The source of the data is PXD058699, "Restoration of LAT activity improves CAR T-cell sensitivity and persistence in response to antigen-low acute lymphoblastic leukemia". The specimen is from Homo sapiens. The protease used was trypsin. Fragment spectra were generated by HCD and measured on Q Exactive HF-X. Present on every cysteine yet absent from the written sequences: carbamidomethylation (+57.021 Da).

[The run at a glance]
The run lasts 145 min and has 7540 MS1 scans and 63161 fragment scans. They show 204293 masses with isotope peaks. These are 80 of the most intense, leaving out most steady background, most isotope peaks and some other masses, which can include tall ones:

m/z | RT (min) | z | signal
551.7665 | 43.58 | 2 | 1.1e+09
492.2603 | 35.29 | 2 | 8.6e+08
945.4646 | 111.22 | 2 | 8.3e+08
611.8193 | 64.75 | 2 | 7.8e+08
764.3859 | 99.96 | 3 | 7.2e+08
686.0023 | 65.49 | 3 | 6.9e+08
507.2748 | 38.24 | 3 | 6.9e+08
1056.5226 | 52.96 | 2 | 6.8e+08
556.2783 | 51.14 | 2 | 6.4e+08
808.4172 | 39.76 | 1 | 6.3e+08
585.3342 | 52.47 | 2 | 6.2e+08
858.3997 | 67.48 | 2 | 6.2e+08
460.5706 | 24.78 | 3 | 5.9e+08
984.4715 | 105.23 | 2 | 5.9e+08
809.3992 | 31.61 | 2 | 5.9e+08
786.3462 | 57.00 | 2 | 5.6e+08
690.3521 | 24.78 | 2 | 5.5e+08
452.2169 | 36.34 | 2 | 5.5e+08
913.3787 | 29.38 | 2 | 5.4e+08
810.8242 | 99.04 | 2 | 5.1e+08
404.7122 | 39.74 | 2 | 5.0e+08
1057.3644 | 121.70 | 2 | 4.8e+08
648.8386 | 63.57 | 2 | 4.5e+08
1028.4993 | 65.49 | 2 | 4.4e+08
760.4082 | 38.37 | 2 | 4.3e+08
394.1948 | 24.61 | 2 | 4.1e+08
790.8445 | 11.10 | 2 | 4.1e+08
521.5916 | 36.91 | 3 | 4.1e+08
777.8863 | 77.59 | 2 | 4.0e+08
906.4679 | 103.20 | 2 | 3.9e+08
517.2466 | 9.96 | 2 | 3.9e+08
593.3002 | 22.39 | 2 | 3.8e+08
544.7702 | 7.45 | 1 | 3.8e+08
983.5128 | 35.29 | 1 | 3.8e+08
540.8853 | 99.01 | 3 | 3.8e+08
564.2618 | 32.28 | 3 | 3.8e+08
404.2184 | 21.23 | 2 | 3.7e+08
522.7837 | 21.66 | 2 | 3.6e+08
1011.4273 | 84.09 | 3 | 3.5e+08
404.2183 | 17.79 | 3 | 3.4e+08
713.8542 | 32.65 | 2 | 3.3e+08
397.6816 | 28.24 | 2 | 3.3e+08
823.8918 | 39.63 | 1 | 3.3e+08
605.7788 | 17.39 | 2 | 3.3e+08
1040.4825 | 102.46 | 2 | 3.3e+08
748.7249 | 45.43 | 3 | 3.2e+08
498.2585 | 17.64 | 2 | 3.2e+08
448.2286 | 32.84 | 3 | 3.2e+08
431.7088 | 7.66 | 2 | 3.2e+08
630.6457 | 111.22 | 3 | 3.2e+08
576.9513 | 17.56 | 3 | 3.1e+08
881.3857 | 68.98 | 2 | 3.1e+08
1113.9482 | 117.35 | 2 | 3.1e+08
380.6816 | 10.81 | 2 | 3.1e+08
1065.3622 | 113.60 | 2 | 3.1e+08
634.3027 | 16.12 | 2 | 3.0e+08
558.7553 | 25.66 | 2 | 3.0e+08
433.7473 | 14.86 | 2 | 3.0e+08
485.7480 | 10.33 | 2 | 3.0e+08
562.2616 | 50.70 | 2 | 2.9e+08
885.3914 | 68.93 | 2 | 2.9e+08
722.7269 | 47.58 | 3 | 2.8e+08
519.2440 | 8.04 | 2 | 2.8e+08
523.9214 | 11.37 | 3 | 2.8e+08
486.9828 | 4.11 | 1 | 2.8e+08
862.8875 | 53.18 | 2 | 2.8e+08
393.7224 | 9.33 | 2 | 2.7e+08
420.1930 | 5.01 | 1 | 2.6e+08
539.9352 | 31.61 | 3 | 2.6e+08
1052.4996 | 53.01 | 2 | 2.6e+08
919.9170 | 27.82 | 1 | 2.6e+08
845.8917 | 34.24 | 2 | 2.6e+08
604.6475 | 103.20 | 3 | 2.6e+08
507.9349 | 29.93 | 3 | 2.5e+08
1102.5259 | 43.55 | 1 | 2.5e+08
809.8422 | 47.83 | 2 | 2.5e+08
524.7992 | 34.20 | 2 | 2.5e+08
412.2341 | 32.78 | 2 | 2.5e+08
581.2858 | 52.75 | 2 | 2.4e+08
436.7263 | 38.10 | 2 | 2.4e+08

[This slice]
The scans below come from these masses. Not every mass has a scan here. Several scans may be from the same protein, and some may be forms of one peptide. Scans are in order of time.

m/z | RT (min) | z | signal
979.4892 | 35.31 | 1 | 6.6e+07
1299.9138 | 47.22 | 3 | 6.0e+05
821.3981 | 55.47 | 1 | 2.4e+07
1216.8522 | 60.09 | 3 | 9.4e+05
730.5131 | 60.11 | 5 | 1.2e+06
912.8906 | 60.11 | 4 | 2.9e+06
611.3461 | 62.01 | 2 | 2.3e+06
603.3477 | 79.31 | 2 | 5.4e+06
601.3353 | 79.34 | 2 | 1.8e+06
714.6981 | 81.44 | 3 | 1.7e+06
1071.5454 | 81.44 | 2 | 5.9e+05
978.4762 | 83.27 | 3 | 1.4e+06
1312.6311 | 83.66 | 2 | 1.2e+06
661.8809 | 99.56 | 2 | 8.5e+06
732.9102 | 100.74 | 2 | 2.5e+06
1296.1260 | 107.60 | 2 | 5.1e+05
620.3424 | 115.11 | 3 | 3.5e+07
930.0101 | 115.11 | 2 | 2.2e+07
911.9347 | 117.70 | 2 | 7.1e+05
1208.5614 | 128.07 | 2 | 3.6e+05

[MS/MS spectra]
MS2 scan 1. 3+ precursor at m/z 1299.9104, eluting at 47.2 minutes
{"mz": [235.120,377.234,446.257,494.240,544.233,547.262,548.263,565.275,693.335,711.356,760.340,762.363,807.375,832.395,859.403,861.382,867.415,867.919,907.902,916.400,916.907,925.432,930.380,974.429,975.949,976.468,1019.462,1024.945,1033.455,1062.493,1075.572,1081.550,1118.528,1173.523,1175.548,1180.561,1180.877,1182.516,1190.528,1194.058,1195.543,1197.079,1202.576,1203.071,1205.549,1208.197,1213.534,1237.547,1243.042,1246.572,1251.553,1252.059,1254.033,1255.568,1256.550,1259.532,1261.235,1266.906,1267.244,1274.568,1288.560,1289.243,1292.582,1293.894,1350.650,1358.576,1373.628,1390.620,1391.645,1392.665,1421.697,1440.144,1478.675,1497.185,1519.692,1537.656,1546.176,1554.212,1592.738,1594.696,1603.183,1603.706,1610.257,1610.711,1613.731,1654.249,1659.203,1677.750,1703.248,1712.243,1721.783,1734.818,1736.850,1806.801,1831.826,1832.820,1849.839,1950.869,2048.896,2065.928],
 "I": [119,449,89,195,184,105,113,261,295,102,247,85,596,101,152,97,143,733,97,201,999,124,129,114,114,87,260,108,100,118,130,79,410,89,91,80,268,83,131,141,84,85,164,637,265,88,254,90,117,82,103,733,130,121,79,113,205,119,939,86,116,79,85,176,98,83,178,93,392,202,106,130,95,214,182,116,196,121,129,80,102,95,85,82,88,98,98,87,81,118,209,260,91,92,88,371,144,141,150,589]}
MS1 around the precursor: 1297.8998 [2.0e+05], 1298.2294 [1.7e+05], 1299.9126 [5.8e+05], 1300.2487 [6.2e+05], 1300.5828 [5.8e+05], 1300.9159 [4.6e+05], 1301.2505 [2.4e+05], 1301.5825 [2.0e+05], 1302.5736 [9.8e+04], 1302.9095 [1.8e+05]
Explained peaks:
- y3 +PEK[+4.0251], 377.234
- y4 +S[+79.9663], 544.233
- y7 +EQE, 930.380
- y8 +K[+4.0251], 1062.493
- y12, 1519.692
- y12^2, 760.340
- y15 +PTD, 1832.820
- y15^2, 916.907
- y16^2 +D, 974.429
- y17 +T, 2048.896
- y17^2, 1024.945
- y21^2, 1254.033
- y24^2 +SSV, 1390.620
- y25^2 +V, 1440.144
- y27^2 +PD, 1546.176
- y28^2 +N, 1603.183
- y32^3, 1213.534
- b5, 494.240
- b6 +A, 565.275
- b7 +Q, 693.335
- b8 +N, 807.375
- b10 +PD, 1019.462
- b11 +V, 1118.528
- b12 +S, 1205.549
- b13 +S, 1292.582
- b14 +V, 1391.645
- b15 +S, 1478.675
- b16 +N, 1592.738
- b17 +E, 1721.783
- b17^2, 861.382
- b18 +Q, 1849.839
- b18^2, 925.432
- b19 +T, 1950.869
- b19^2, 975.949
- b20 +D, 2065.928
- b20^2, 1033.455
- b31^2, 1677.750
- y4-98, 446.257
- y7-98, 832.395
- y9-18, 1173.523
- y11-98, 1350.650
- y12-98, 1421.697
- y12-98^2, 711.356
- y15-98, 1734.818
- y15-98^2, 867.919
- y15-18^2, 907.902
- y27-98^2, 1497.185
- y27-17^2, 1537.656
- y28-98^2, 1554.212
- y28-17^2, 1594.696
- b6-18, 547.262
- b13-18, 1274.568
- b14-18, 1373.628
- b18-18, 1831.826
- b18-18^2, 916.400
- b32-98^2, 1712.243
- precursor-98^3, 1267.244
- precursor-18^3, 1293.894
- internal PH, 235.120
- internal PHAQN, 548.263
Peptide call: TSAPHAQNPDVSSVSNEQTDPTDAEQEK[+4.0251]EQES[+79.9663]PEK[+4.0251]
Confidence in the match: 99%
Source protein: Zinc finger protein 236 (ZNF236, Q9UL36)

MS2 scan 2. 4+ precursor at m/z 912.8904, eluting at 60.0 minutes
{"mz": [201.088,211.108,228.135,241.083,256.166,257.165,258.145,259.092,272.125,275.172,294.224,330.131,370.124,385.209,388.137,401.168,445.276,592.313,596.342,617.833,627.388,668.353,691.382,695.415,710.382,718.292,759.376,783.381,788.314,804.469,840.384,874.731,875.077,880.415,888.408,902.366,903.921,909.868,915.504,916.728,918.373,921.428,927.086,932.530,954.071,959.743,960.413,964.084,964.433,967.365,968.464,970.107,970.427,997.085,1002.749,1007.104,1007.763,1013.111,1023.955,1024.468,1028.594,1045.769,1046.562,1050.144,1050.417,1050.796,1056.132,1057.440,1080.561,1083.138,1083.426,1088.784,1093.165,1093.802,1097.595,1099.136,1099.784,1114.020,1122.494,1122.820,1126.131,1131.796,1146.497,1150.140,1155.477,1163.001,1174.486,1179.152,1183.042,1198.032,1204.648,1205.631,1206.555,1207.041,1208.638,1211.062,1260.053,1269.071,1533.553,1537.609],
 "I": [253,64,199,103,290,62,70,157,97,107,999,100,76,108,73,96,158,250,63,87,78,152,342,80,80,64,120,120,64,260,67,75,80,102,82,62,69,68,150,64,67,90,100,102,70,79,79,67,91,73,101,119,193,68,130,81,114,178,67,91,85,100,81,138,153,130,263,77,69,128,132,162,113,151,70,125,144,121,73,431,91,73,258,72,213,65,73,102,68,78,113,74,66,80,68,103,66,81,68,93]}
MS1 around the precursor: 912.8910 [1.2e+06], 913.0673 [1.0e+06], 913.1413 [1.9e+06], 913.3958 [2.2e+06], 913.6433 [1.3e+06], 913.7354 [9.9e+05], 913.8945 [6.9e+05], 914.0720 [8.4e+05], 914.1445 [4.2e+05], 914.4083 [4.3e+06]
Explained peaks:
- y2 +LR[+6.0201], 294.224
- y5 +VCD, 668.353
- y6 +D, 783.381
- y7 +K[+4.0251], 915.504
- y8 +L, 1028.594
- y13^2, 759.376
- y15^2 +EE, 888.408
- y19^2, 1163.001
- y21^2 +GH, 1260.053
- y23^3 +ND, 916.728
- y24^3 +E, 959.743
- y25^3 +E, 1002.749
- y26^3 +E, 1045.769
- y27^3 +E, 1088.784
- y28^3 +E, 1131.796
- y29^3 +A, 1155.477
- y30^3 +A, 1179.152
- b3 +IAA, 256.166
- b4 +E, 385.209
- y9-98, 1097.595
- y10-98^2, 617.833
- y13-98^2, 710.382
- y17-98^2, 968.464
- y19-98^2, 1114.020
- y21-98^2, 1211.062
- internal AAE, 272.125
- internal AEE, 330.131
- internal EEE-18, 370.124
- internal EEE, 388.137
- internal AAEE, 401.168
Peptide call: IAAEEEEENDGHYQEEEEGGAHS[+79.9663]LK[+4.0251]DVCDLR[+6.0201]
Confidence in the match: 99%
Source protein: Autophagy-related protein 2 homolog B (ATG2B, Q96BY7)

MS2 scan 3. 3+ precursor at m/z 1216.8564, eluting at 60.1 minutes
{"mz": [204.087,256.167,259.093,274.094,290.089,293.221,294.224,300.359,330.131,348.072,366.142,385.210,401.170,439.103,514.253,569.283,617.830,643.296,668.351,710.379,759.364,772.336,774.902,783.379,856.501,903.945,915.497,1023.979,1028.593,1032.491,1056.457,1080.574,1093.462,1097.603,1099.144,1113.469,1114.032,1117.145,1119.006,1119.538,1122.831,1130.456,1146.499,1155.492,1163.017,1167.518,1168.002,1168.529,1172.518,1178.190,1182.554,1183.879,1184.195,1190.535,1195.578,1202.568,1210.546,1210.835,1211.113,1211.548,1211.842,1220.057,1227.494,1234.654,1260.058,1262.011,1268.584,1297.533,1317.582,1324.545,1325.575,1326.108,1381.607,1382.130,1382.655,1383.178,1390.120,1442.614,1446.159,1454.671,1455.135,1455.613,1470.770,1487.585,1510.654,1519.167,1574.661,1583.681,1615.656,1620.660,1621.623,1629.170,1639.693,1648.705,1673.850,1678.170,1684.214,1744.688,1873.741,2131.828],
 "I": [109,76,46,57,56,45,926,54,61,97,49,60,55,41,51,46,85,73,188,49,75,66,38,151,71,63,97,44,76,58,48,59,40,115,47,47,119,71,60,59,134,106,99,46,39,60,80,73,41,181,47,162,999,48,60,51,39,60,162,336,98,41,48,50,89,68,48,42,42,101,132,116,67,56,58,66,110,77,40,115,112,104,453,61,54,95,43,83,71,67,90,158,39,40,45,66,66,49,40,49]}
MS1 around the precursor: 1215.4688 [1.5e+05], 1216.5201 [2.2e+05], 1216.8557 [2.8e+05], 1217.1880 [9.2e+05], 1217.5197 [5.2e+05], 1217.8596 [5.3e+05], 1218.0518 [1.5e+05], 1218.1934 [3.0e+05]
Same neutral mass as scan 2, at another charge and at about the same time. Shared peaks include scan 2's y2, y5, y6, y7, y8, y13^2, y19^2 and y21^2.
Explained peaks:
- y2 +LR[+6.0201], 294.224
- y4 +CD, 569.283
- y5 +V, 668.351
- y6 +D, 783.379
- y7 +K[+4.0251], 915.497
- y8 +L, 1028.593
- y9 +S[+79.9663], 1195.578
- y13^2, 759.364
- y19^2, 1163.017
- y21^2 +GH, 1260.058
- y22^2 +D, 1317.582
- b3 +IAA, 256.167
- b4 +E, 385.210
- b5 +E, 514.253
- b6 +E, 643.296
- b7 +E, 772.336
- b10 +END, 1130.456
- b12 +GH, 1324.545
- b13 +Y, 1487.585
- b14 +Q, 1615.656
- b15 +E, 1744.688
- b16 +E, 1873.741
- b18 +EE, 2131.828
- b22^2, 1227.494
- b28^2, 1620.660
- b29^2 +D, 1678.170
- y9-98, 1097.603
- y10-98, 1234.654
- y10-98^2, 617.830
- y13-98^2, 710.379
- y14-98^2, 774.902
- y16-98^2, 903.945
- y18-98^2, 1032.491
- y19-98^2, 1114.032
- y20-98^2, 1182.554
- y22-98^2, 1268.584
- y24-98^2, 1390.120
- y26-98^2, 1519.167
- y27-98^2, 1583.681
- b23-98^2, 1262.011
- b29-98^2, 1629.170
- precursor-98^3, 1184.195
- precursor-18^3, 1210.835
- internal EE, 259.093
- internal AEE, 330.131
- internal AAEE, 401.170
Peptide call: IAAEEEEENDGHYQEEEEGGAHS[+79.9663]LK[+4.0251]DVCDLR[+6.0201]
Confidence in the match: 99%
Source protein: Autophagy-related protein 2 homolog B (ATG2B, Q96BY7)

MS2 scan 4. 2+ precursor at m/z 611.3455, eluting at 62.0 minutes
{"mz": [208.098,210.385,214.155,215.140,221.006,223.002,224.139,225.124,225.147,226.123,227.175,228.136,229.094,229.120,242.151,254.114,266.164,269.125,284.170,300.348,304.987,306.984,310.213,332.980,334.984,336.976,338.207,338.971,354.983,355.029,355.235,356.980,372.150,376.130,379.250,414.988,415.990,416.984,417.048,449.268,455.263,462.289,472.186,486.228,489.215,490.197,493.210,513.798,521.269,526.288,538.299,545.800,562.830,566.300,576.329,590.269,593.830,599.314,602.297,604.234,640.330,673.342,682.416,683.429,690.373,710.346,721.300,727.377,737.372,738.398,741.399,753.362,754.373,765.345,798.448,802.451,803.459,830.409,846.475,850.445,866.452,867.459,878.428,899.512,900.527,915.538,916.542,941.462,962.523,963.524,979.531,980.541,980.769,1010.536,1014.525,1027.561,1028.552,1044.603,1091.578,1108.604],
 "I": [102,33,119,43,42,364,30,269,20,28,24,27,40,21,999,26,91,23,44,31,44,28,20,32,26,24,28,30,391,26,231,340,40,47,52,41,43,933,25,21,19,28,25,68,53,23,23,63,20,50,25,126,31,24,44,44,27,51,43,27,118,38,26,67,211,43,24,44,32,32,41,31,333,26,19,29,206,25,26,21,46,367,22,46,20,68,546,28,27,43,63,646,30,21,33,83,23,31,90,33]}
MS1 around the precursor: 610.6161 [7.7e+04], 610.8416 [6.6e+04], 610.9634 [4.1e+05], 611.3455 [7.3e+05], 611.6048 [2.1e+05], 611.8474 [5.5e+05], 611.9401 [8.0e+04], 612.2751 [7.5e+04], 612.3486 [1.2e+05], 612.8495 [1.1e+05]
Explained peaks:
- y2 +DK[+4.0251], 266.164
- y3 +L, 379.250
- y4 +M[+15.9949], 526.288
- y5 +N, 640.330
- y6 +N, 754.373
- y7 +I, 867.459
- y8 +L, 980.541
- y9 +Q, 1108.604
- b2 +IQ, 242.151
- b3 +L, 355.235
- y4-64, 462.289
- y5-64, 576.329
- y6-64, 690.373
- y7-64, 803.459
- y8-64, 916.542
- y8-18, 962.523
- y8-17, 963.524
- y9-64, 1044.603
- y9-17, 1091.578
- y9-18^2, 545.800
- b2-18, 224.139
- b2-17, 225.124
- b3-17, 338.207
- a2, 214.155
- internal NNM[+15.9949], 376.130
- internal LINN, 455.263
- internal INNM[+15.9949], 489.215
- internal NM[+15.9949]LD, 490.197
Peptide call: IQLINNM[+15.9949]LDK[+4.0251]
Confidence in the match: 99%
Source protein: Phosphoglycerate kinase 1 (PGK1, P00558)

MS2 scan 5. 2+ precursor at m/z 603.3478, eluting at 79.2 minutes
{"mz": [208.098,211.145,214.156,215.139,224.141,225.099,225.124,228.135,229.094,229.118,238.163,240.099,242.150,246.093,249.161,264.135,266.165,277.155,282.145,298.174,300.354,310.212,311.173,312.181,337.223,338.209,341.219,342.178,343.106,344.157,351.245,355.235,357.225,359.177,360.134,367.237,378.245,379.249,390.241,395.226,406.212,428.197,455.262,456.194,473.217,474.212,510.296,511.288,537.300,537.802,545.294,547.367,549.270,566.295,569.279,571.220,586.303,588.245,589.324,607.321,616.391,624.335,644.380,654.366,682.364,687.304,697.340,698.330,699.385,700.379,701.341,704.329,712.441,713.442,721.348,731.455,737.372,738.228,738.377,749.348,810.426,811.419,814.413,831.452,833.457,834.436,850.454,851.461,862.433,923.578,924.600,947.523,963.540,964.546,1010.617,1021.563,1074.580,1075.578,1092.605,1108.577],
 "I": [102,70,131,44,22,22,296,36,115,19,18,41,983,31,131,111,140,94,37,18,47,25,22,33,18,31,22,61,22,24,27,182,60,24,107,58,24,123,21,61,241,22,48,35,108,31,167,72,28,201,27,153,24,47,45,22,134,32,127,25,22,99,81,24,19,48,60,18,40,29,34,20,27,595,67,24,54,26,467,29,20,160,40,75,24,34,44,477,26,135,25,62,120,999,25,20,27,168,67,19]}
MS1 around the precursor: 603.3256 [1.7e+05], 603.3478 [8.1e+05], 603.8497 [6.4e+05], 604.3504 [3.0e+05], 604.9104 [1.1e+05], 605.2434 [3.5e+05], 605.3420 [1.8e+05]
Against scan 4, this peptide measures about 16.00 Da lighter. The peaks in common include scan 4's b2, b3, y2 and y3. Moved by the same mass: that scan's y5 to 624.335, y6 to 738.377, y7 to 851.461, y8 to 964.546, y9 to 1092.605.
Explained peaks:
- y2 +DK[+4.0251], 266.165
- y3 +L, 379.249
- y5 +NM, 624.335
- y6 +N, 738.377
- y7 +I, 851.461
- y8 +L, 964.546
- y9 +Q, 1092.605
- b2 +IQ, 242.150
- b3 +L, 355.235
- y6-17, 721.348
- y7-18, 833.457
- y7-17, 834.436
- y8-17, 947.523
- y9-17, 1075.578
- y9-18^2, 537.802
- b2-18, 224.141
- b2-17, 225.124
- b3-18, 337.223
- b3-17, 338.209
- b7-17, 810.426
- a2, 214.156
- internal IN, 228.135
- internal NN, 229.094
- internal LD, 229.118
- internal NM, 246.093
- internal LIN, 341.219
- internal INN, 342.178
- internal NML, 359.177
- internal NNM, 360.134
- internal LINN, 455.262
- internal INNM, 473.217
Peptide call: IQLINNMLDK[+4.0251]
Confidence in the match: 99%
Source protein: Phosphoglycerate kinase 1 (PGK1, P00558)

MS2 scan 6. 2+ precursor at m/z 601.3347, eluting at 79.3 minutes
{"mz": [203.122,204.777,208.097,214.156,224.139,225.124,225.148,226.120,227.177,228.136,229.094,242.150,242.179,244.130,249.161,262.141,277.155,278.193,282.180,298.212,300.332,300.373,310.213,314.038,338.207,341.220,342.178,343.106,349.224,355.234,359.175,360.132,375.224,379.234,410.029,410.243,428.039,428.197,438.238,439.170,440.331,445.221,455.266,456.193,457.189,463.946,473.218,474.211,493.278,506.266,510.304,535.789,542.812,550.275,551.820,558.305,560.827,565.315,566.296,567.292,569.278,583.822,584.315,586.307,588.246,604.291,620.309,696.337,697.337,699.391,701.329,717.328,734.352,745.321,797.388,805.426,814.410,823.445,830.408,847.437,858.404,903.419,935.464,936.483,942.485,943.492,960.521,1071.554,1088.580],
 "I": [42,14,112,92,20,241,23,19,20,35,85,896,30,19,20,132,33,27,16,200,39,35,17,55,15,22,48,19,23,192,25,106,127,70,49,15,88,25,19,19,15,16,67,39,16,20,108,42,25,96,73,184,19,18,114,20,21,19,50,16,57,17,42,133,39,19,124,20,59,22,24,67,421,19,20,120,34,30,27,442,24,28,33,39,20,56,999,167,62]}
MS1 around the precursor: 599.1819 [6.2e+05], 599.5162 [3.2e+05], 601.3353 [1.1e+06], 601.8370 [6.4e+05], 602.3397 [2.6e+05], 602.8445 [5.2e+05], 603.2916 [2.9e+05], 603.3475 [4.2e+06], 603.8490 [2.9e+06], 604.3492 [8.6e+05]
Compared with scan 5, the neutral mass is about 4.03 Da lighter. Shared peaks include that scan's b2 and b3. Shifted by that mass: that scan's y2 to 262.141, y3 to 375.224, y5 to 620.309, y6 to 734.352, y7 to 847.437.
Explained peaks:
- y2 +DK, 262.141
- y3 +L, 375.224
- y4 +M, 506.266
- y5 +N, 620.309
- y6 +N, 734.352
- y7 +I, 847.437
- y8 +L, 960.521
- y9 +Q, 1088.580
- b2 +IQ, 242.150
- b3 +L, 355.234
- y2-18, 244.130
- y6-17, 717.328
- y7-17, 830.408
- y8-17, 943.492
- y9-17, 1071.554
- y9-18^2, 535.789
- b2-18, 224.139
- b2-17, 225.124
- b3-17, 338.207
- a2, 214.156
- internal LI, 227.177
- internal IN, 228.136
- internal NN, 229.094
- internal LIN, 341.220
- internal INN, 342.178
- internal NML, 359.175
- internal NNM, 360.132
- internal LINN, 455.266
- internal INNM, 473.218
Peptide call: IQLINNMLDK
Confidence in the match: 99%
Source protein: Phosphoglycerate kinase 1 (PGK1, P00558)

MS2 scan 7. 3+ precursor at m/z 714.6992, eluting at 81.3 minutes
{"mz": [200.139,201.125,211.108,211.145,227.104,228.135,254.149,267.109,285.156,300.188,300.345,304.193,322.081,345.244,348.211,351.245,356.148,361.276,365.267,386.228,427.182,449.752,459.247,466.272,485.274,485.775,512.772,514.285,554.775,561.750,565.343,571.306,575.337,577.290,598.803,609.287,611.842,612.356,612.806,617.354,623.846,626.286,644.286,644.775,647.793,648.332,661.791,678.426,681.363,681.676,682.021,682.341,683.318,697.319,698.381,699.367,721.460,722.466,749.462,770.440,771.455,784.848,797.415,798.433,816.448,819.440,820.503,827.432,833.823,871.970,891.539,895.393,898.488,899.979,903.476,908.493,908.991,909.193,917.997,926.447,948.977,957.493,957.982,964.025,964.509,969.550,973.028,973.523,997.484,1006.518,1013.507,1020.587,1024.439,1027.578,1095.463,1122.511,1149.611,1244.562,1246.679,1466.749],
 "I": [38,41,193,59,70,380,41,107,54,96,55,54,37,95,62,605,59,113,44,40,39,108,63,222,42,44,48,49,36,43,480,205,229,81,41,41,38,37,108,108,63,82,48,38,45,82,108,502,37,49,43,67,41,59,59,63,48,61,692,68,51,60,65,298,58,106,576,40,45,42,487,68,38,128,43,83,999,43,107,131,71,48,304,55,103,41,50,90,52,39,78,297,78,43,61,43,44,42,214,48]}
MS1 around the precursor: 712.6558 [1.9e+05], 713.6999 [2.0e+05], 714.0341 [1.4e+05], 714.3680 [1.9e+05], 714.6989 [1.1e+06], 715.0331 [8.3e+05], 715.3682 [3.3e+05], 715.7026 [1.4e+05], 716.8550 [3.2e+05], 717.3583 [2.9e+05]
Explained peaks:
- y3 +GLR[+6.0201], 351.245
- y4 +D, 466.272
- y5 +V, 565.343
- y6 +L, 678.426
- y7 +A, 749.462
- y8 +A, 820.503
- y9 +A, 891.539
- y10 +E, 1020.587
- y11 +E, 1149.611
- y12 +P, 1246.679
- y12^2, 623.846
- y18^2, 957.982
- y19^3 +Q, 681.676
- b2 +VQ, 228.135
- b3 +G, 285.156
- b5 +QR[+6.0201], 575.337
- b10, 1122.511
- b10^2, 561.750
- b11^2 +E, 626.286
- b12^2 +A, 661.791
- b13^2 +A, 697.319
- y16-98^2, 816.448
- y18-98^2, 908.991
- y18-18^2, 948.977
- y19-98^2, 973.028
- y19-17^2, 1013.507
- b2-17, 211.108
- b8-98, 798.433
- b10-98^2, 512.772
- b11-98^2, 577.290
- b12-98^2, 612.806
- b13-98^2, 648.332
- a2, 200.139
- internal PE, 227.104
- internal PGS[+79.9663], 322.081
- internal GQR[+6.0201], 348.211
- internal PEE, 356.148
- internal PEEA, 427.182
- y19-98^2+i, 973.523
Peptide call: VQGQR[+6.0201]PGS[+79.9663]PEEAAALVDGLR[+6.0201]
Confidence in the match: 99%
Source protein: Myeloid zinc finger 1 (MZF1, P28698)

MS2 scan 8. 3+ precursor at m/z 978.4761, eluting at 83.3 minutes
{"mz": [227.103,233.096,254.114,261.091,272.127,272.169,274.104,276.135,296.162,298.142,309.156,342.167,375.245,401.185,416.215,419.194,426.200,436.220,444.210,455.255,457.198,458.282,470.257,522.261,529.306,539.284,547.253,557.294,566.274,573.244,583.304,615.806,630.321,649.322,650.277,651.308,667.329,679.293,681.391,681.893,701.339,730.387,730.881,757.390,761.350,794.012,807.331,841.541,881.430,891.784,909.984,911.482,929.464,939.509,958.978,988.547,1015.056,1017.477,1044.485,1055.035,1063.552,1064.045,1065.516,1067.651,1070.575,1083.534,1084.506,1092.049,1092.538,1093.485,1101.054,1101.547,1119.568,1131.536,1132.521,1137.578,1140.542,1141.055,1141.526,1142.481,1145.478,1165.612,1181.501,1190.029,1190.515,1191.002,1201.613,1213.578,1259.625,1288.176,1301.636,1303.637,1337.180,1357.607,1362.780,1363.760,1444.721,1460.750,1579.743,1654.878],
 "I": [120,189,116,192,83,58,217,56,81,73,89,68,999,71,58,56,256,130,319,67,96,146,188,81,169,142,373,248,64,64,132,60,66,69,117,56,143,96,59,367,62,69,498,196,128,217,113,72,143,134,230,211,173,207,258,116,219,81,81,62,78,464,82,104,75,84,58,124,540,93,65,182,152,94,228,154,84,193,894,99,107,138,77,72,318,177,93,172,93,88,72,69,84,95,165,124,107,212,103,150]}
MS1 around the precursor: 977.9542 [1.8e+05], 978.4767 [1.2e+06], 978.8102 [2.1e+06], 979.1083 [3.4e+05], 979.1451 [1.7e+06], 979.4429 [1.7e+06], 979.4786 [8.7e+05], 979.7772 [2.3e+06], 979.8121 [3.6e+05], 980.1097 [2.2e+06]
Explained peaks:
- y3 +PPR[+6.0201], 375.245
- y8, 939.509
- y8^2, 470.257
- y10 +PE, 1165.612
- y10^2, 583.304
- y13 +PPT, 1460.750
- y13^2, 730.881
- y17^2, 958.978
- y19^2 +PL, 1064.045
- y21^2 +FQ, 1201.613
- y24^2 +PSS, 1337.180
- y24^3, 891.784
- b2 +ME, 261.091
- b7, 807.331
- b9 +PL, 1017.477
- y4-98, 458.282
- y8-98, 841.541
- y13-98, 1362.780
- y13-98^2, 681.893
- y17-98^2, 909.984
- y19-98^2, 1015.056
- y19-18^2, 1055.035
- y20-17^2, 1119.568
- y24-98^2, 1288.176
- a2, 233.096
- internal PSS-18, 254.114
- internal PSS, 272.127
- internal PPT, 296.162
- internal PSSF, 419.194
- internal PSSFQ, 547.253
- internal PLPETE, 667.329
Peptide call: MEPSSFQPLPETEPPTPEPGPK[+4.0251]T[+79.9663]PPR[+6.0201]
Confidence in the match: 90%
Source protein: Myeloid zinc finger 1 (MZF1, P28698)

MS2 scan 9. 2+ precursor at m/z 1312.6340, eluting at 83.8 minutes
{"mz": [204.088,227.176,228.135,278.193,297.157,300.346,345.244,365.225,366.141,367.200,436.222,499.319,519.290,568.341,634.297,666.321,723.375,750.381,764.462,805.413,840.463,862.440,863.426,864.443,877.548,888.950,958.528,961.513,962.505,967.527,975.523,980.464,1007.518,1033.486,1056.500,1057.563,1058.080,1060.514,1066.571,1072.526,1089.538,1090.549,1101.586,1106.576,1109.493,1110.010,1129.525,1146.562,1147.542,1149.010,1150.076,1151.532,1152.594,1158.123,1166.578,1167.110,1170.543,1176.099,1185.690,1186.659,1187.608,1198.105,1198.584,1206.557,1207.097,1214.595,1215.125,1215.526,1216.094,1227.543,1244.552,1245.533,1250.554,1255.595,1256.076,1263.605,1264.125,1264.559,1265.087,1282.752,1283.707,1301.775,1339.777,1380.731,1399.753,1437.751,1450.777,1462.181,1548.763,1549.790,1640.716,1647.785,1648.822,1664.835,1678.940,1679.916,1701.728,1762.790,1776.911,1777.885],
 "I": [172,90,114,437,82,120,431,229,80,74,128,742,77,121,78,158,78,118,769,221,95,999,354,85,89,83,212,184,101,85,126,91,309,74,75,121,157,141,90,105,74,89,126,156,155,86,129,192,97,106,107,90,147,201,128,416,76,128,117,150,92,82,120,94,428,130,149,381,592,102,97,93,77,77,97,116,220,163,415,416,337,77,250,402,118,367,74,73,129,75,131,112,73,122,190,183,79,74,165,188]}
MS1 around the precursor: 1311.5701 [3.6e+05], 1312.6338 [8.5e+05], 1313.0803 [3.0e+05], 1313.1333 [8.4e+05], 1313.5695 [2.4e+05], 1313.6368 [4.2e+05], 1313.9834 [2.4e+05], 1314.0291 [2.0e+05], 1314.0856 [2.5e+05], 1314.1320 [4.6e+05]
Explained peaks:
- y3 +PPK[+4.0251], 345.244
- y5 +PG, 499.319
- y6 +S[+79.9663], 666.321
- y8 +PV, 862.440
- y9 +V, 961.513
- y13, 1380.731
- y14 +G, 1437.751
- y17 +PNQ, 1776.911
- y17^2, 888.950
- y20^2 +PAS[+79.9663], 1056.500
- y24^2, 1255.595
- b2 +NL, 228.135
- b12, 1244.552
- b17, 1762.790
- y6-98, 568.341
- y8-98, 764.462
- y10-17, 1072.526
- y12-98, 1185.690
- y13-98, 1282.752
- y14-98, 1339.777
- y15-17, 1548.763
- y17-98, 1678.940
- y20-98^2, 1007.518
- y22-98^2, 1106.576
- y23-98^2, 1150.076
- b3-18, 297.157
- b8-98, 750.381
- b11-98, 1089.538
- b12-98, 1146.562
- b17-98, 1664.835
- internal PTPA, 367.200
- b11-98+i, 1090.549
Peptide call: NLSPTPAS[+79.9663]PNQGPPPQVPVS[+79.9663]PGPPK[+4.0251]
Confidence in the match: 50%
Next best: NLS[+79.9663]PTPASPNQGPPPQVPVS[+79.9663]PGPPK[+4.0251] (35%); NLSPT[+79.9663]PASPNQGPPPQVPVS[+79.9663]PGPPK[+4.0251] (15%)
The site of the modification is ambiguous.
Source protein: Endoplasmic reticulum junction formation protein lunapark (LNPK, Q9C0E8)

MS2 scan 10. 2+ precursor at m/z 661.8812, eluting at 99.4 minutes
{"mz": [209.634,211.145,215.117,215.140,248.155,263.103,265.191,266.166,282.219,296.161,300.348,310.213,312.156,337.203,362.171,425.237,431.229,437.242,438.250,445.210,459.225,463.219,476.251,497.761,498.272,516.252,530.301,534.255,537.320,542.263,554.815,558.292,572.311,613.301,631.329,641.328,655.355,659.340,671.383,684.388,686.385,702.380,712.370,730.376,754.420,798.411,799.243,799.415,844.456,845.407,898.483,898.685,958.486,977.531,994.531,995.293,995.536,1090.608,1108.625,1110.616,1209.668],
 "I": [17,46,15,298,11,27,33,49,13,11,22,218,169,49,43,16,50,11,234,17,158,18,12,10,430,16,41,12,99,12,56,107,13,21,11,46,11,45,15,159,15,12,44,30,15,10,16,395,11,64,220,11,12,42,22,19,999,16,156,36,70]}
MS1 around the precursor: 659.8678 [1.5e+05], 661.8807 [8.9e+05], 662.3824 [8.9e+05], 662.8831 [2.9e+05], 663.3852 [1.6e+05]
Explained peaks:
- y2 +DK[+4.0251], 266.166
- y3 +A, 337.203
- y4 +T, 438.250
- y5 +V, 537.320
- y6 +F, 684.388
- y7 +D, 799.415
- y8 +V, 898.483
- y9 +P, 995.536
- y9^2, 498.272
- y10 +L, 1108.625
- y10^2, 554.815
- y11 +T, 1209.668
- b2 +IT, 215.140
- y2-18, 248.155
- y9-18, 977.531
- y10-18, 1090.608
- b3-18, 310.213
- internal LP, 211.145
- internal DF, 263.103
- internal PVD, 312.156
- internal VDF, 362.171
- internal PVDF, 459.225
- internal DFVT, 463.219
- internal PVDFV, 558.292
- internal PVDFVT, 659.340
Peptide call: ITLPVDFVTADK[+4.0251]
Confidence in the match: 99%
Source protein: Phosphoglycerate kinase 1 (PGK1, P00558)

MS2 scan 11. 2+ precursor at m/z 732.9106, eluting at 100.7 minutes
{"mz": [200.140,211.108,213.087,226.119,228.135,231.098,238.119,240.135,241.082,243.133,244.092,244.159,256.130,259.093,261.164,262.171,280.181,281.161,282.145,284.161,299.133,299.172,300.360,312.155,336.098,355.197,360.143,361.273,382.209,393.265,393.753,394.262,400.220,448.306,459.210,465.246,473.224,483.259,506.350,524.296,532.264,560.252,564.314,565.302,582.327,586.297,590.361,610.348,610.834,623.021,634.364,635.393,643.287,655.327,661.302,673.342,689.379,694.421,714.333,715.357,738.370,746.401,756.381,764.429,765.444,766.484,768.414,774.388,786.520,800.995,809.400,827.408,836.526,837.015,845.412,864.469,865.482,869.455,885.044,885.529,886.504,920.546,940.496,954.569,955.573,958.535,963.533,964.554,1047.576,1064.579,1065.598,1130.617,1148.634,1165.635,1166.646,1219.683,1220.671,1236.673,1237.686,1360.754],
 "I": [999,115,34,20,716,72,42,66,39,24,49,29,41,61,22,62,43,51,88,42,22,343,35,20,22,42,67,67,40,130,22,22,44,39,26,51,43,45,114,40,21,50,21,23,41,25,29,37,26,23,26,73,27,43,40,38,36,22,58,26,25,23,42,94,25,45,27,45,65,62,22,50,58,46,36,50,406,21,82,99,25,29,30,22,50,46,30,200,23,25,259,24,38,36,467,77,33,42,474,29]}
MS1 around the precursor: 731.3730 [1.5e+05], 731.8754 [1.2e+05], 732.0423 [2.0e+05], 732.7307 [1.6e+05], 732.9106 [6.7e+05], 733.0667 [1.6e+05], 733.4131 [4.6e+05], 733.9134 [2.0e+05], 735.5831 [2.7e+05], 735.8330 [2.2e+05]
Explained peaks:
- y2 +EK[+4.0251], 280.181
- y3 +L, 393.265
- y4 +I, 506.350
- y5 +E, 635.393
- y6 +E, 764.429
- y7 +T, 865.482
- y8 +V, 964.554
- y9 +T, 1065.598
- y10 +T, 1166.646
- y11 +A, 1237.686
- b2 +NL, 228.135
- b3 +A, 299.172
- b4 +T, 400.220
- y2-18, 262.171
- y9-18^2, 524.296
- y10-18, 1148.634
- y11-18, 1219.683
- y11-17^2, 610.834
- b2-17, 211.108
- b3-18, 281.161
- b3-17, 282.145
- b4-18, 382.209
- b5-18, 483.259
- b6-18, 582.327
- a2, 200.140
- internal TE-18, 213.087
- internal TE, 231.098
- internal EE-18, 241.082
- internal EI, 243.133
- internal EE, 259.093
- internal TEE, 360.143
- internal VTEE, 459.210
- internal TEEI, 473.224
Peptide call: NLATTVTEEILEK[+4.0251]
Confidence in the match: 99%
Source protein: Heterogeneous nuclear ribonucleoprotein R (HNRNPR, O43390)

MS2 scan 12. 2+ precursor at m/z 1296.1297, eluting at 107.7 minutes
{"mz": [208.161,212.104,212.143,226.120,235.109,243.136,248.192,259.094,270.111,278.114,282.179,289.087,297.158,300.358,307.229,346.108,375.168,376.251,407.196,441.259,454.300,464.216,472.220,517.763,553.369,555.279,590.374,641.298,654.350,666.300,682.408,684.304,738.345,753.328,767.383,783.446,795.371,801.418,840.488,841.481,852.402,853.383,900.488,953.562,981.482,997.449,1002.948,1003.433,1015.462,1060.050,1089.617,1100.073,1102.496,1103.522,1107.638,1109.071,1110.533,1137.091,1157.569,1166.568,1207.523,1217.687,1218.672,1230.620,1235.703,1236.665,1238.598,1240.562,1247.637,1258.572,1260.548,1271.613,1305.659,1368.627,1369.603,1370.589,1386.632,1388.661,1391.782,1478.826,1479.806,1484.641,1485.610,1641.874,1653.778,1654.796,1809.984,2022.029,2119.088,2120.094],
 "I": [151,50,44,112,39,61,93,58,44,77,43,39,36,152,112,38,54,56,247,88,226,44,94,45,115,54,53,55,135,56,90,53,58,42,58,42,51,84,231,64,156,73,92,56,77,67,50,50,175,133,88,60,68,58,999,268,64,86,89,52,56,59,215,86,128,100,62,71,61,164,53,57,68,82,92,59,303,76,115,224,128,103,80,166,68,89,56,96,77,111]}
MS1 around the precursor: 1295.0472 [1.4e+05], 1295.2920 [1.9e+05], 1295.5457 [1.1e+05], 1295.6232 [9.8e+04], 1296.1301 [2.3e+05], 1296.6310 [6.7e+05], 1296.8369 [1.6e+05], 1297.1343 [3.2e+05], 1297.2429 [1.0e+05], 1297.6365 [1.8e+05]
Explained peaks:
- y2 +GK[+4.0251], 208.161
- y3 +V, 307.229
- y4 +F, 454.300
- y5 +V, 553.369
- y6 +E, 682.408
- y7 +T, 783.446
- y8 +G, 840.488
- y9 +I, 953.562
- y11 +PG, 1107.638
- y12 +Q, 1235.703
- y14 +GV, 1391.782
- y15 +S, 1478.826
- y16 +Y, 1641.874
- y22^2, 1157.569
- b3 +YGG, 278.114
- b4 +P, 375.168
- b5 +P, 472.220
- b7 +PD, 684.304
- y11-18, 1089.617
- y12-18, 1217.687
- y12-17, 1218.672
- y18-98, 1809.984
- y20-98, 2022.029
- y21-98, 2119.088
- y21-98^2, 1060.050
- y23-98^2, 1137.091
- b7-18, 666.300
- b8-98, 753.328
- b9-98, 852.402
- b10-98, 1015.462
- b11-98, 1102.496
- b13-98, 1258.572
- b14-98, 1386.632
- b17-98, 1653.778
- internal GGP, 212.104
- internal QP, 226.120
- internal PPPD, 407.196
- internal PGIGTE, 555.279
- y21-98+i, 2120.094
Peptide call: YGGPPPDS[+79.9663]VYSGVQPGIGTEVFVGK[+4.0251]
Confidence in the match: 99%
Source protein: Heterogeneous nuclear ribonucleoprotein R (HNRNPR, O43390)

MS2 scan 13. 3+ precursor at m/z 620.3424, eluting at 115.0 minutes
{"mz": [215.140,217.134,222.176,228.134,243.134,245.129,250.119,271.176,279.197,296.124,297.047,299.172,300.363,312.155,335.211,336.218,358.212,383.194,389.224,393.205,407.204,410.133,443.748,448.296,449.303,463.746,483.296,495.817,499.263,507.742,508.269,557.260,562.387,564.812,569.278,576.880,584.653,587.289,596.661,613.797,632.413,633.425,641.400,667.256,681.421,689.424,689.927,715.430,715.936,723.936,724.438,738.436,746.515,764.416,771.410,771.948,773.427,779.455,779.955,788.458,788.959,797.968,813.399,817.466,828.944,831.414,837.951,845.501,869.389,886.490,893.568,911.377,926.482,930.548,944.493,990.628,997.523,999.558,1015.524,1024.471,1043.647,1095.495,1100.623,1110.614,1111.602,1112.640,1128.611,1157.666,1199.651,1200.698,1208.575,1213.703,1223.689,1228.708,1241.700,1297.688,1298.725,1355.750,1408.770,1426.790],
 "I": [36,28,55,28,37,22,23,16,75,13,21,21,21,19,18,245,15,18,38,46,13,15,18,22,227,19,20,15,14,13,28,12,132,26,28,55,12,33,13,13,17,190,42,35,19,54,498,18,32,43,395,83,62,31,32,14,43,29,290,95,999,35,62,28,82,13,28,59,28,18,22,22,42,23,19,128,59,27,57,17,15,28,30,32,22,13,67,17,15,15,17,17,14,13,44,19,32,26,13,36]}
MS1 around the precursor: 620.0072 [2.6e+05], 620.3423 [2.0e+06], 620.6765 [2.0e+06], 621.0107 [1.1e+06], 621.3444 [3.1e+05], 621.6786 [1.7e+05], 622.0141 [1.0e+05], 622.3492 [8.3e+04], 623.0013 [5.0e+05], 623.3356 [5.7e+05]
Explained peaks:
- y2 +AK[+4.0251], 222.176
- y3 +G, 279.197
- y4 +G, 336.218
- y5 +L, 449.303
- y6 +I, 562.387
- y7 +A, 633.425
- y8 +L, 746.515
- y9 +F, 893.568
- y10 +P, 990.628
- y10^2, 495.817
- y11^2 +R[+6.0201], 576.880
- y12^2 +E, 641.400
- y13^2 +P, 689.927
- y14^2 +S[+79.9663], 773.427
- y15^2 +E, 837.951
- y16^3 +L, 596.661
- b7, 869.389
- b9^2 +PF, 557.260
- b10^2 +L, 613.797
- y13-17^2, 681.421
- y14-98^2, 724.438
- y14-18^2, 764.416
- y15-98^2, 788.959
- y15-18^2, 828.944
- y16-98^2, 845.501
- b4-98, 383.194
- b7-98, 771.410
- b9-98, 1015.524
- b9-18, 1095.495
- b9-98^2, 508.269
- b10-98, 1128.611
- b10-18, 1208.575
- b10-98^2, 564.812
- b11-98, 1199.651
- internal LE-28, 215.140
- internal PF-28, 217.134
- internal LGG, 228.134
- internal LE, 243.134
- internal PF, 245.129
- internal ES[+79.9663], 297.047
- internal LGGA, 299.172
- internal PFL, 358.212
- internal PER[+6.0201], 389.224
- internal LES[+79.9663], 410.133
Peptide call: ALES[+79.9663]PER[+6.0201]PFLAILGGAK[+4.0251]
Confidence in the match: 99%
Source protein: Phosphoglycerate kinase 1 (PGK1, P00558)

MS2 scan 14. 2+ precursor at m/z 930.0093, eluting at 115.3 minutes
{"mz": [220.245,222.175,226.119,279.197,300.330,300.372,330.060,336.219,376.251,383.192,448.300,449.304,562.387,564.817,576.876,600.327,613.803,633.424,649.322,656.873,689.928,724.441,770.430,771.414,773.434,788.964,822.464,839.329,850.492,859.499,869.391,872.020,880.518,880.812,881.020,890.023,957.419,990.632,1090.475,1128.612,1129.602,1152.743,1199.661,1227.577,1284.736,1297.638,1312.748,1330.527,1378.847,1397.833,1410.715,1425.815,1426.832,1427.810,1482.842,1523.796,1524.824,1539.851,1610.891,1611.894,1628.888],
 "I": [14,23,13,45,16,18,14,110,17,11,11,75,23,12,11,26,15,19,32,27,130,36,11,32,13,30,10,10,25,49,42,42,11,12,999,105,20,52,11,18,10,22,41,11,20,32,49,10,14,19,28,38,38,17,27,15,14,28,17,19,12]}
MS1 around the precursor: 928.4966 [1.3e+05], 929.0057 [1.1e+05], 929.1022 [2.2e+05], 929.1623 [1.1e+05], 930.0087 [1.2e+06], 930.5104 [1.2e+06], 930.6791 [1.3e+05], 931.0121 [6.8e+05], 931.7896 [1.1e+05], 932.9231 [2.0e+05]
The same neutral mass as scan 13, in a different charge state and at about the same time. The peaks in common include scan 13's y4, y5, y6, y7, y10, y11^2, y13^2 and y14^2.
Explained peaks:
- y2 +AK[+4.0251], 222.175
- y3 +G, 279.197
- y4 +G, 336.219
- y5 +L, 449.304
- y6 +I, 562.387
- y7 +A, 633.424
- y10 +PFL, 990.632
- y11 +R[+6.0201], 1152.743
- y11^2, 576.876
- y13 +PE, 1378.847
- y13^2, 689.928
- y14^2 +S[+79.9663], 773.434
- b7, 869.391
- b10^2 +PFL, 613.803
- b11 +A, 1297.638
- b11^2, 649.322
- b12 +I, 1410.715
- b13 +L, 1523.796
- y14-98^2, 724.441
- y15-98^2, 788.964
- b4-98, 383.192
- b7-98, 771.414
- b10-98, 1128.612
- b10-98^2, 564.817
- b11-98, 1199.661
- b11-98^2, 600.327
- b12-98, 1312.748
- b12-98^2, 656.873
- b13-98, 1425.815
- b14-98, 1482.842
- b15-98, 1539.851
- b15-98^2, 770.430
- b16-98, 1610.891
- precursor-98^2, 881.020
- b16-98+i, 1611.894
Peptide call: ALES[+79.9663]PER[+6.0201]PFLAILGGAK[+4.0251]
Confidence in the match: 99%
Source protein: Phosphoglycerate kinase 1 (PGK1, P00558)

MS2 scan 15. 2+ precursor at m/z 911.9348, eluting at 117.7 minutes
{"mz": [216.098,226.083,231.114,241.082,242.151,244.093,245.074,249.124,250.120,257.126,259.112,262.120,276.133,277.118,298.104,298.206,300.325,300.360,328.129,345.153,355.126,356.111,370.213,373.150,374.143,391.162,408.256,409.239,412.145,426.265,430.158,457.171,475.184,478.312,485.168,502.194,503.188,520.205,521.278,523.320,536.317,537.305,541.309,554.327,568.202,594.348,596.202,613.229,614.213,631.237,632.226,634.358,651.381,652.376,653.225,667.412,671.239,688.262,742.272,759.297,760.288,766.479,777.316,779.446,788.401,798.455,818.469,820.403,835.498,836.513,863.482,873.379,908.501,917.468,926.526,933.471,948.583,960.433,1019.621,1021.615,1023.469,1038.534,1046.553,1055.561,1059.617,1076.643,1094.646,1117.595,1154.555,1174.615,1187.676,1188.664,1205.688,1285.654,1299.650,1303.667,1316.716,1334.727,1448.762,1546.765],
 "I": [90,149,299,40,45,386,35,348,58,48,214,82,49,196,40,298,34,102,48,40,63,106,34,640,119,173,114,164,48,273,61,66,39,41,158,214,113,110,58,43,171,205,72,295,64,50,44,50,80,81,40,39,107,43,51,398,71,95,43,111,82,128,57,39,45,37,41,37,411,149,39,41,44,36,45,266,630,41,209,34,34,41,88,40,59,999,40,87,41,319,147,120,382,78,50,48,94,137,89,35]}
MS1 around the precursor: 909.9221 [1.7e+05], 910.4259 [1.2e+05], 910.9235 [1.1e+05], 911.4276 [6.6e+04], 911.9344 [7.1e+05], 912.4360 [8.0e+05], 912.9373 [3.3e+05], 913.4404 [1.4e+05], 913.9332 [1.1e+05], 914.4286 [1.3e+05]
Explained peaks:
- y2 +FK[+4.0251], 298.206
- y3 +Q, 426.265
- y4 +Q, 554.327
- y5 +L, 667.412
- y6 +V, 766.479
- y7 +S[+79.9663], 933.471
- y8 +L, 1046.553
- y9 +A, 1117.595
- y10 +G, 1174.615
- y11 +E, 1303.667
- y13 +NE, 1546.765
- b2 +EF, 277.118
- b3 +N, 391.162
- b4 +E, 520.205
- b7 +EGA, 777.316
- y3-18, 408.256
- y3-17, 409.239
- y4-18, 536.317
- y4-17, 537.305
- y7-98, 835.498
- y8-98, 948.583
- y9-98, 1019.621
- y10-98, 1076.643
- y11-98, 1205.688
- y11-18, 1285.654
- y12-98, 1334.727
- y13-98, 1448.762
- b2-18, 259.112
- b3-18, 373.150
- b4-18, 502.194
- b5-18, 631.237
- b5-17, 632.226
- b6-18, 688.262
- b7-18, 759.297
- b7-17, 760.288
- b8-17, 873.379
- a2, 249.124
- internal NE-28, 216.098
- internal NE-18, 226.083
- internal LQ, 242.151
- internal NE, 244.093
- internal QQ, 257.126
- internal FN, 262.120
- internal QF, 276.133
- internal NEEG, 430.158
Peptide call: EFNEEGALS[+79.9663]VLQQFK[+4.0251]
Confidence in the match: 99%
Source protein: Heterogeneous nuclear ribonucleoprotein R (HNRNPR, O43390)

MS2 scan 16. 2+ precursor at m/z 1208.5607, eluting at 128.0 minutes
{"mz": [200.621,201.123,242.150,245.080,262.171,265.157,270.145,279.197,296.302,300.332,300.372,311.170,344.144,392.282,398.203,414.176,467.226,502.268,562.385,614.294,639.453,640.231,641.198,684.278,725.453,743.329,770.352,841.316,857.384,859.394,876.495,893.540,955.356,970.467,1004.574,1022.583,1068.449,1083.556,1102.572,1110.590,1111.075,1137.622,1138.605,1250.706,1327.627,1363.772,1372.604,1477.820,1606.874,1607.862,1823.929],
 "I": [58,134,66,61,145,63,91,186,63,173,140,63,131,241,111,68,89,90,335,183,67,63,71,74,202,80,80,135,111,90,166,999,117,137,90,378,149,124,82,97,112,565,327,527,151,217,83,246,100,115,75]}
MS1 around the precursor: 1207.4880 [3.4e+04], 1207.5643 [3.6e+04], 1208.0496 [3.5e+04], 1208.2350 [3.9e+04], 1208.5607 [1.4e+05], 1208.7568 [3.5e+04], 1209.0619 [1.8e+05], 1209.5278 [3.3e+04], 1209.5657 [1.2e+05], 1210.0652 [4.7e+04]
Explained peaks:
- y2 +QK[+4.0251], 279.197
- y3 +I, 392.282
- y5 +GL, 562.385
- y6 +Y, 725.453
- y8 +PA, 893.540
- y9 +E, 1022.583
- y10 +D, 1137.622
- y11 +L, 1250.706
- y12 +L, 1363.772
- y13 +N, 1477.820
- y14 +E, 1606.874
- b2 +SL, 201.123
- y2-17, 262.171
- y9-18, 1004.574
- b3-98, 270.145
- b4-98, 398.203
- b7-98, 841.316
- b8-98, 955.356
- b9-98, 1068.449
- internal IQ, 242.150
- internal PAYGL, 502.268
Peptide call: SLS[+79.9663]QS[+79.9663]FENLLDEPAYGLIQK[+4.0251]
Confidence in the match: 95%
Source protein: Isoform 2 of TBC1 domain family member 15 (TBC1D15, Q8TC07-2) (or a close relative)

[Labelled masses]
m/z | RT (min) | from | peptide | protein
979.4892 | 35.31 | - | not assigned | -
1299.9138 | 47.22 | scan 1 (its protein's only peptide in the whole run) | TSAPHAQNPDVSSVSNEQTDPTDAEQEK[+4.0251]EQES[+79.9663]PEK[+4.0251] | ZNF236 (rests on one peptide)
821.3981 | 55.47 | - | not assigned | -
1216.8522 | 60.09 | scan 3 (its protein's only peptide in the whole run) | IAAEEEEENDGHYQEEEEGGAHS[+79.9663]LK[+4.0251]DVCDLR[+6.0201] | ATG2B (rests on one peptide)
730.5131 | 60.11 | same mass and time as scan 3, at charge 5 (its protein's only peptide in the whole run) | IAAEEEEENDGHYQEEEEGGAHS[+79.9663]LK[+4.0251]DVCDLR[+6.0201] | ATG2B (rests on one peptide)
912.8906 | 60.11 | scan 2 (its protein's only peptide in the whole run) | IAAEEEEENDGHYQEEEEGGAHS[+79.9663]LK[+4.0251]DVCDLR[+6.0201] | ATG2B (rests on one peptide)
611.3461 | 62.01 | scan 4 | IQLINNM[+15.9949]LDK[+4.0251] | PGK1
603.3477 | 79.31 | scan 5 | IQLINNMLDK[+4.0251] | PGK1
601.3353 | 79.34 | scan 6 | IQLINNMLDK | PGK1
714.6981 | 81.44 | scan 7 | VQGQR[+6.0201]PGS[+79.9663]PEEAAALVDGLR[+6.0201] | MZF1
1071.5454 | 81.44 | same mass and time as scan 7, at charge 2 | VQGQR[+6.0201]PGS[+79.9663]PEEAAALVDGLR[+6.0201] | MZF1
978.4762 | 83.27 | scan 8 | MEPSSFQPLPETEPPTPEPGPK[+4.0251]T[+79.9663]PPR[+6.0201] | MZF1
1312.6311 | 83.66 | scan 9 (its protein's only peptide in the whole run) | NLSPTPAS[+79.9663]PNQGPPPQVPVS[+79.9663]PGPPK[+4.0251] (site uncertain) | LNPK (rests on one peptide)
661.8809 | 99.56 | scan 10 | ITLPVDFVTADK[+4.0251] | PGK1
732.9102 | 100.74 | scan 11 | NLATTVTEEILEK[+4.0251] | HNRNPR
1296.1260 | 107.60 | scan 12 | YGGPPPDS[+79.9663]VYSGVQPGIGTEVFVGK[+4.0251] | HNRNPR
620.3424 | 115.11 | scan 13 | ALES[+79.9663]PER[+6.0201]PFLAILGGAK[+4.0251] | PGK1
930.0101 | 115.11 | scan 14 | ALES[+79.9663]PER[+6.0201]PFLAILGGAK[+4.0251] | PGK1
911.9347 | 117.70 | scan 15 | EFNEEGALS[+79.9663]VLQQFK[+4.0251] | HNRNPR
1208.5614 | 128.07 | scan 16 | SLS[+79.9663]QS[+79.9663]FENLLDEPAYGLIQK[+4.0251] | TBC1D15 (or a close relative)

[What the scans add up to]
- Scans 4, 5, 6, 10, 13 and 14: 3 peptides of Phosphoglycerate kinase 1 (PGK1, P00558). These scans cover residues 200-216, 221-230 and 280-291 of its 417 residues.
- Scans 7 and 8: 2 peptides of Myeloid zinc finger 1 (MZF1, P28698). These scans cover residues 104-123 and 147-172 of its 734 residues.
- Scans 11, 12 and 15: 3 peptides of Heterogeneous nuclear ribonucleoprotein R (HNRNPR, O43390). These scans cover residues 70-84, 147-171 and 347-359 of its 633 residues.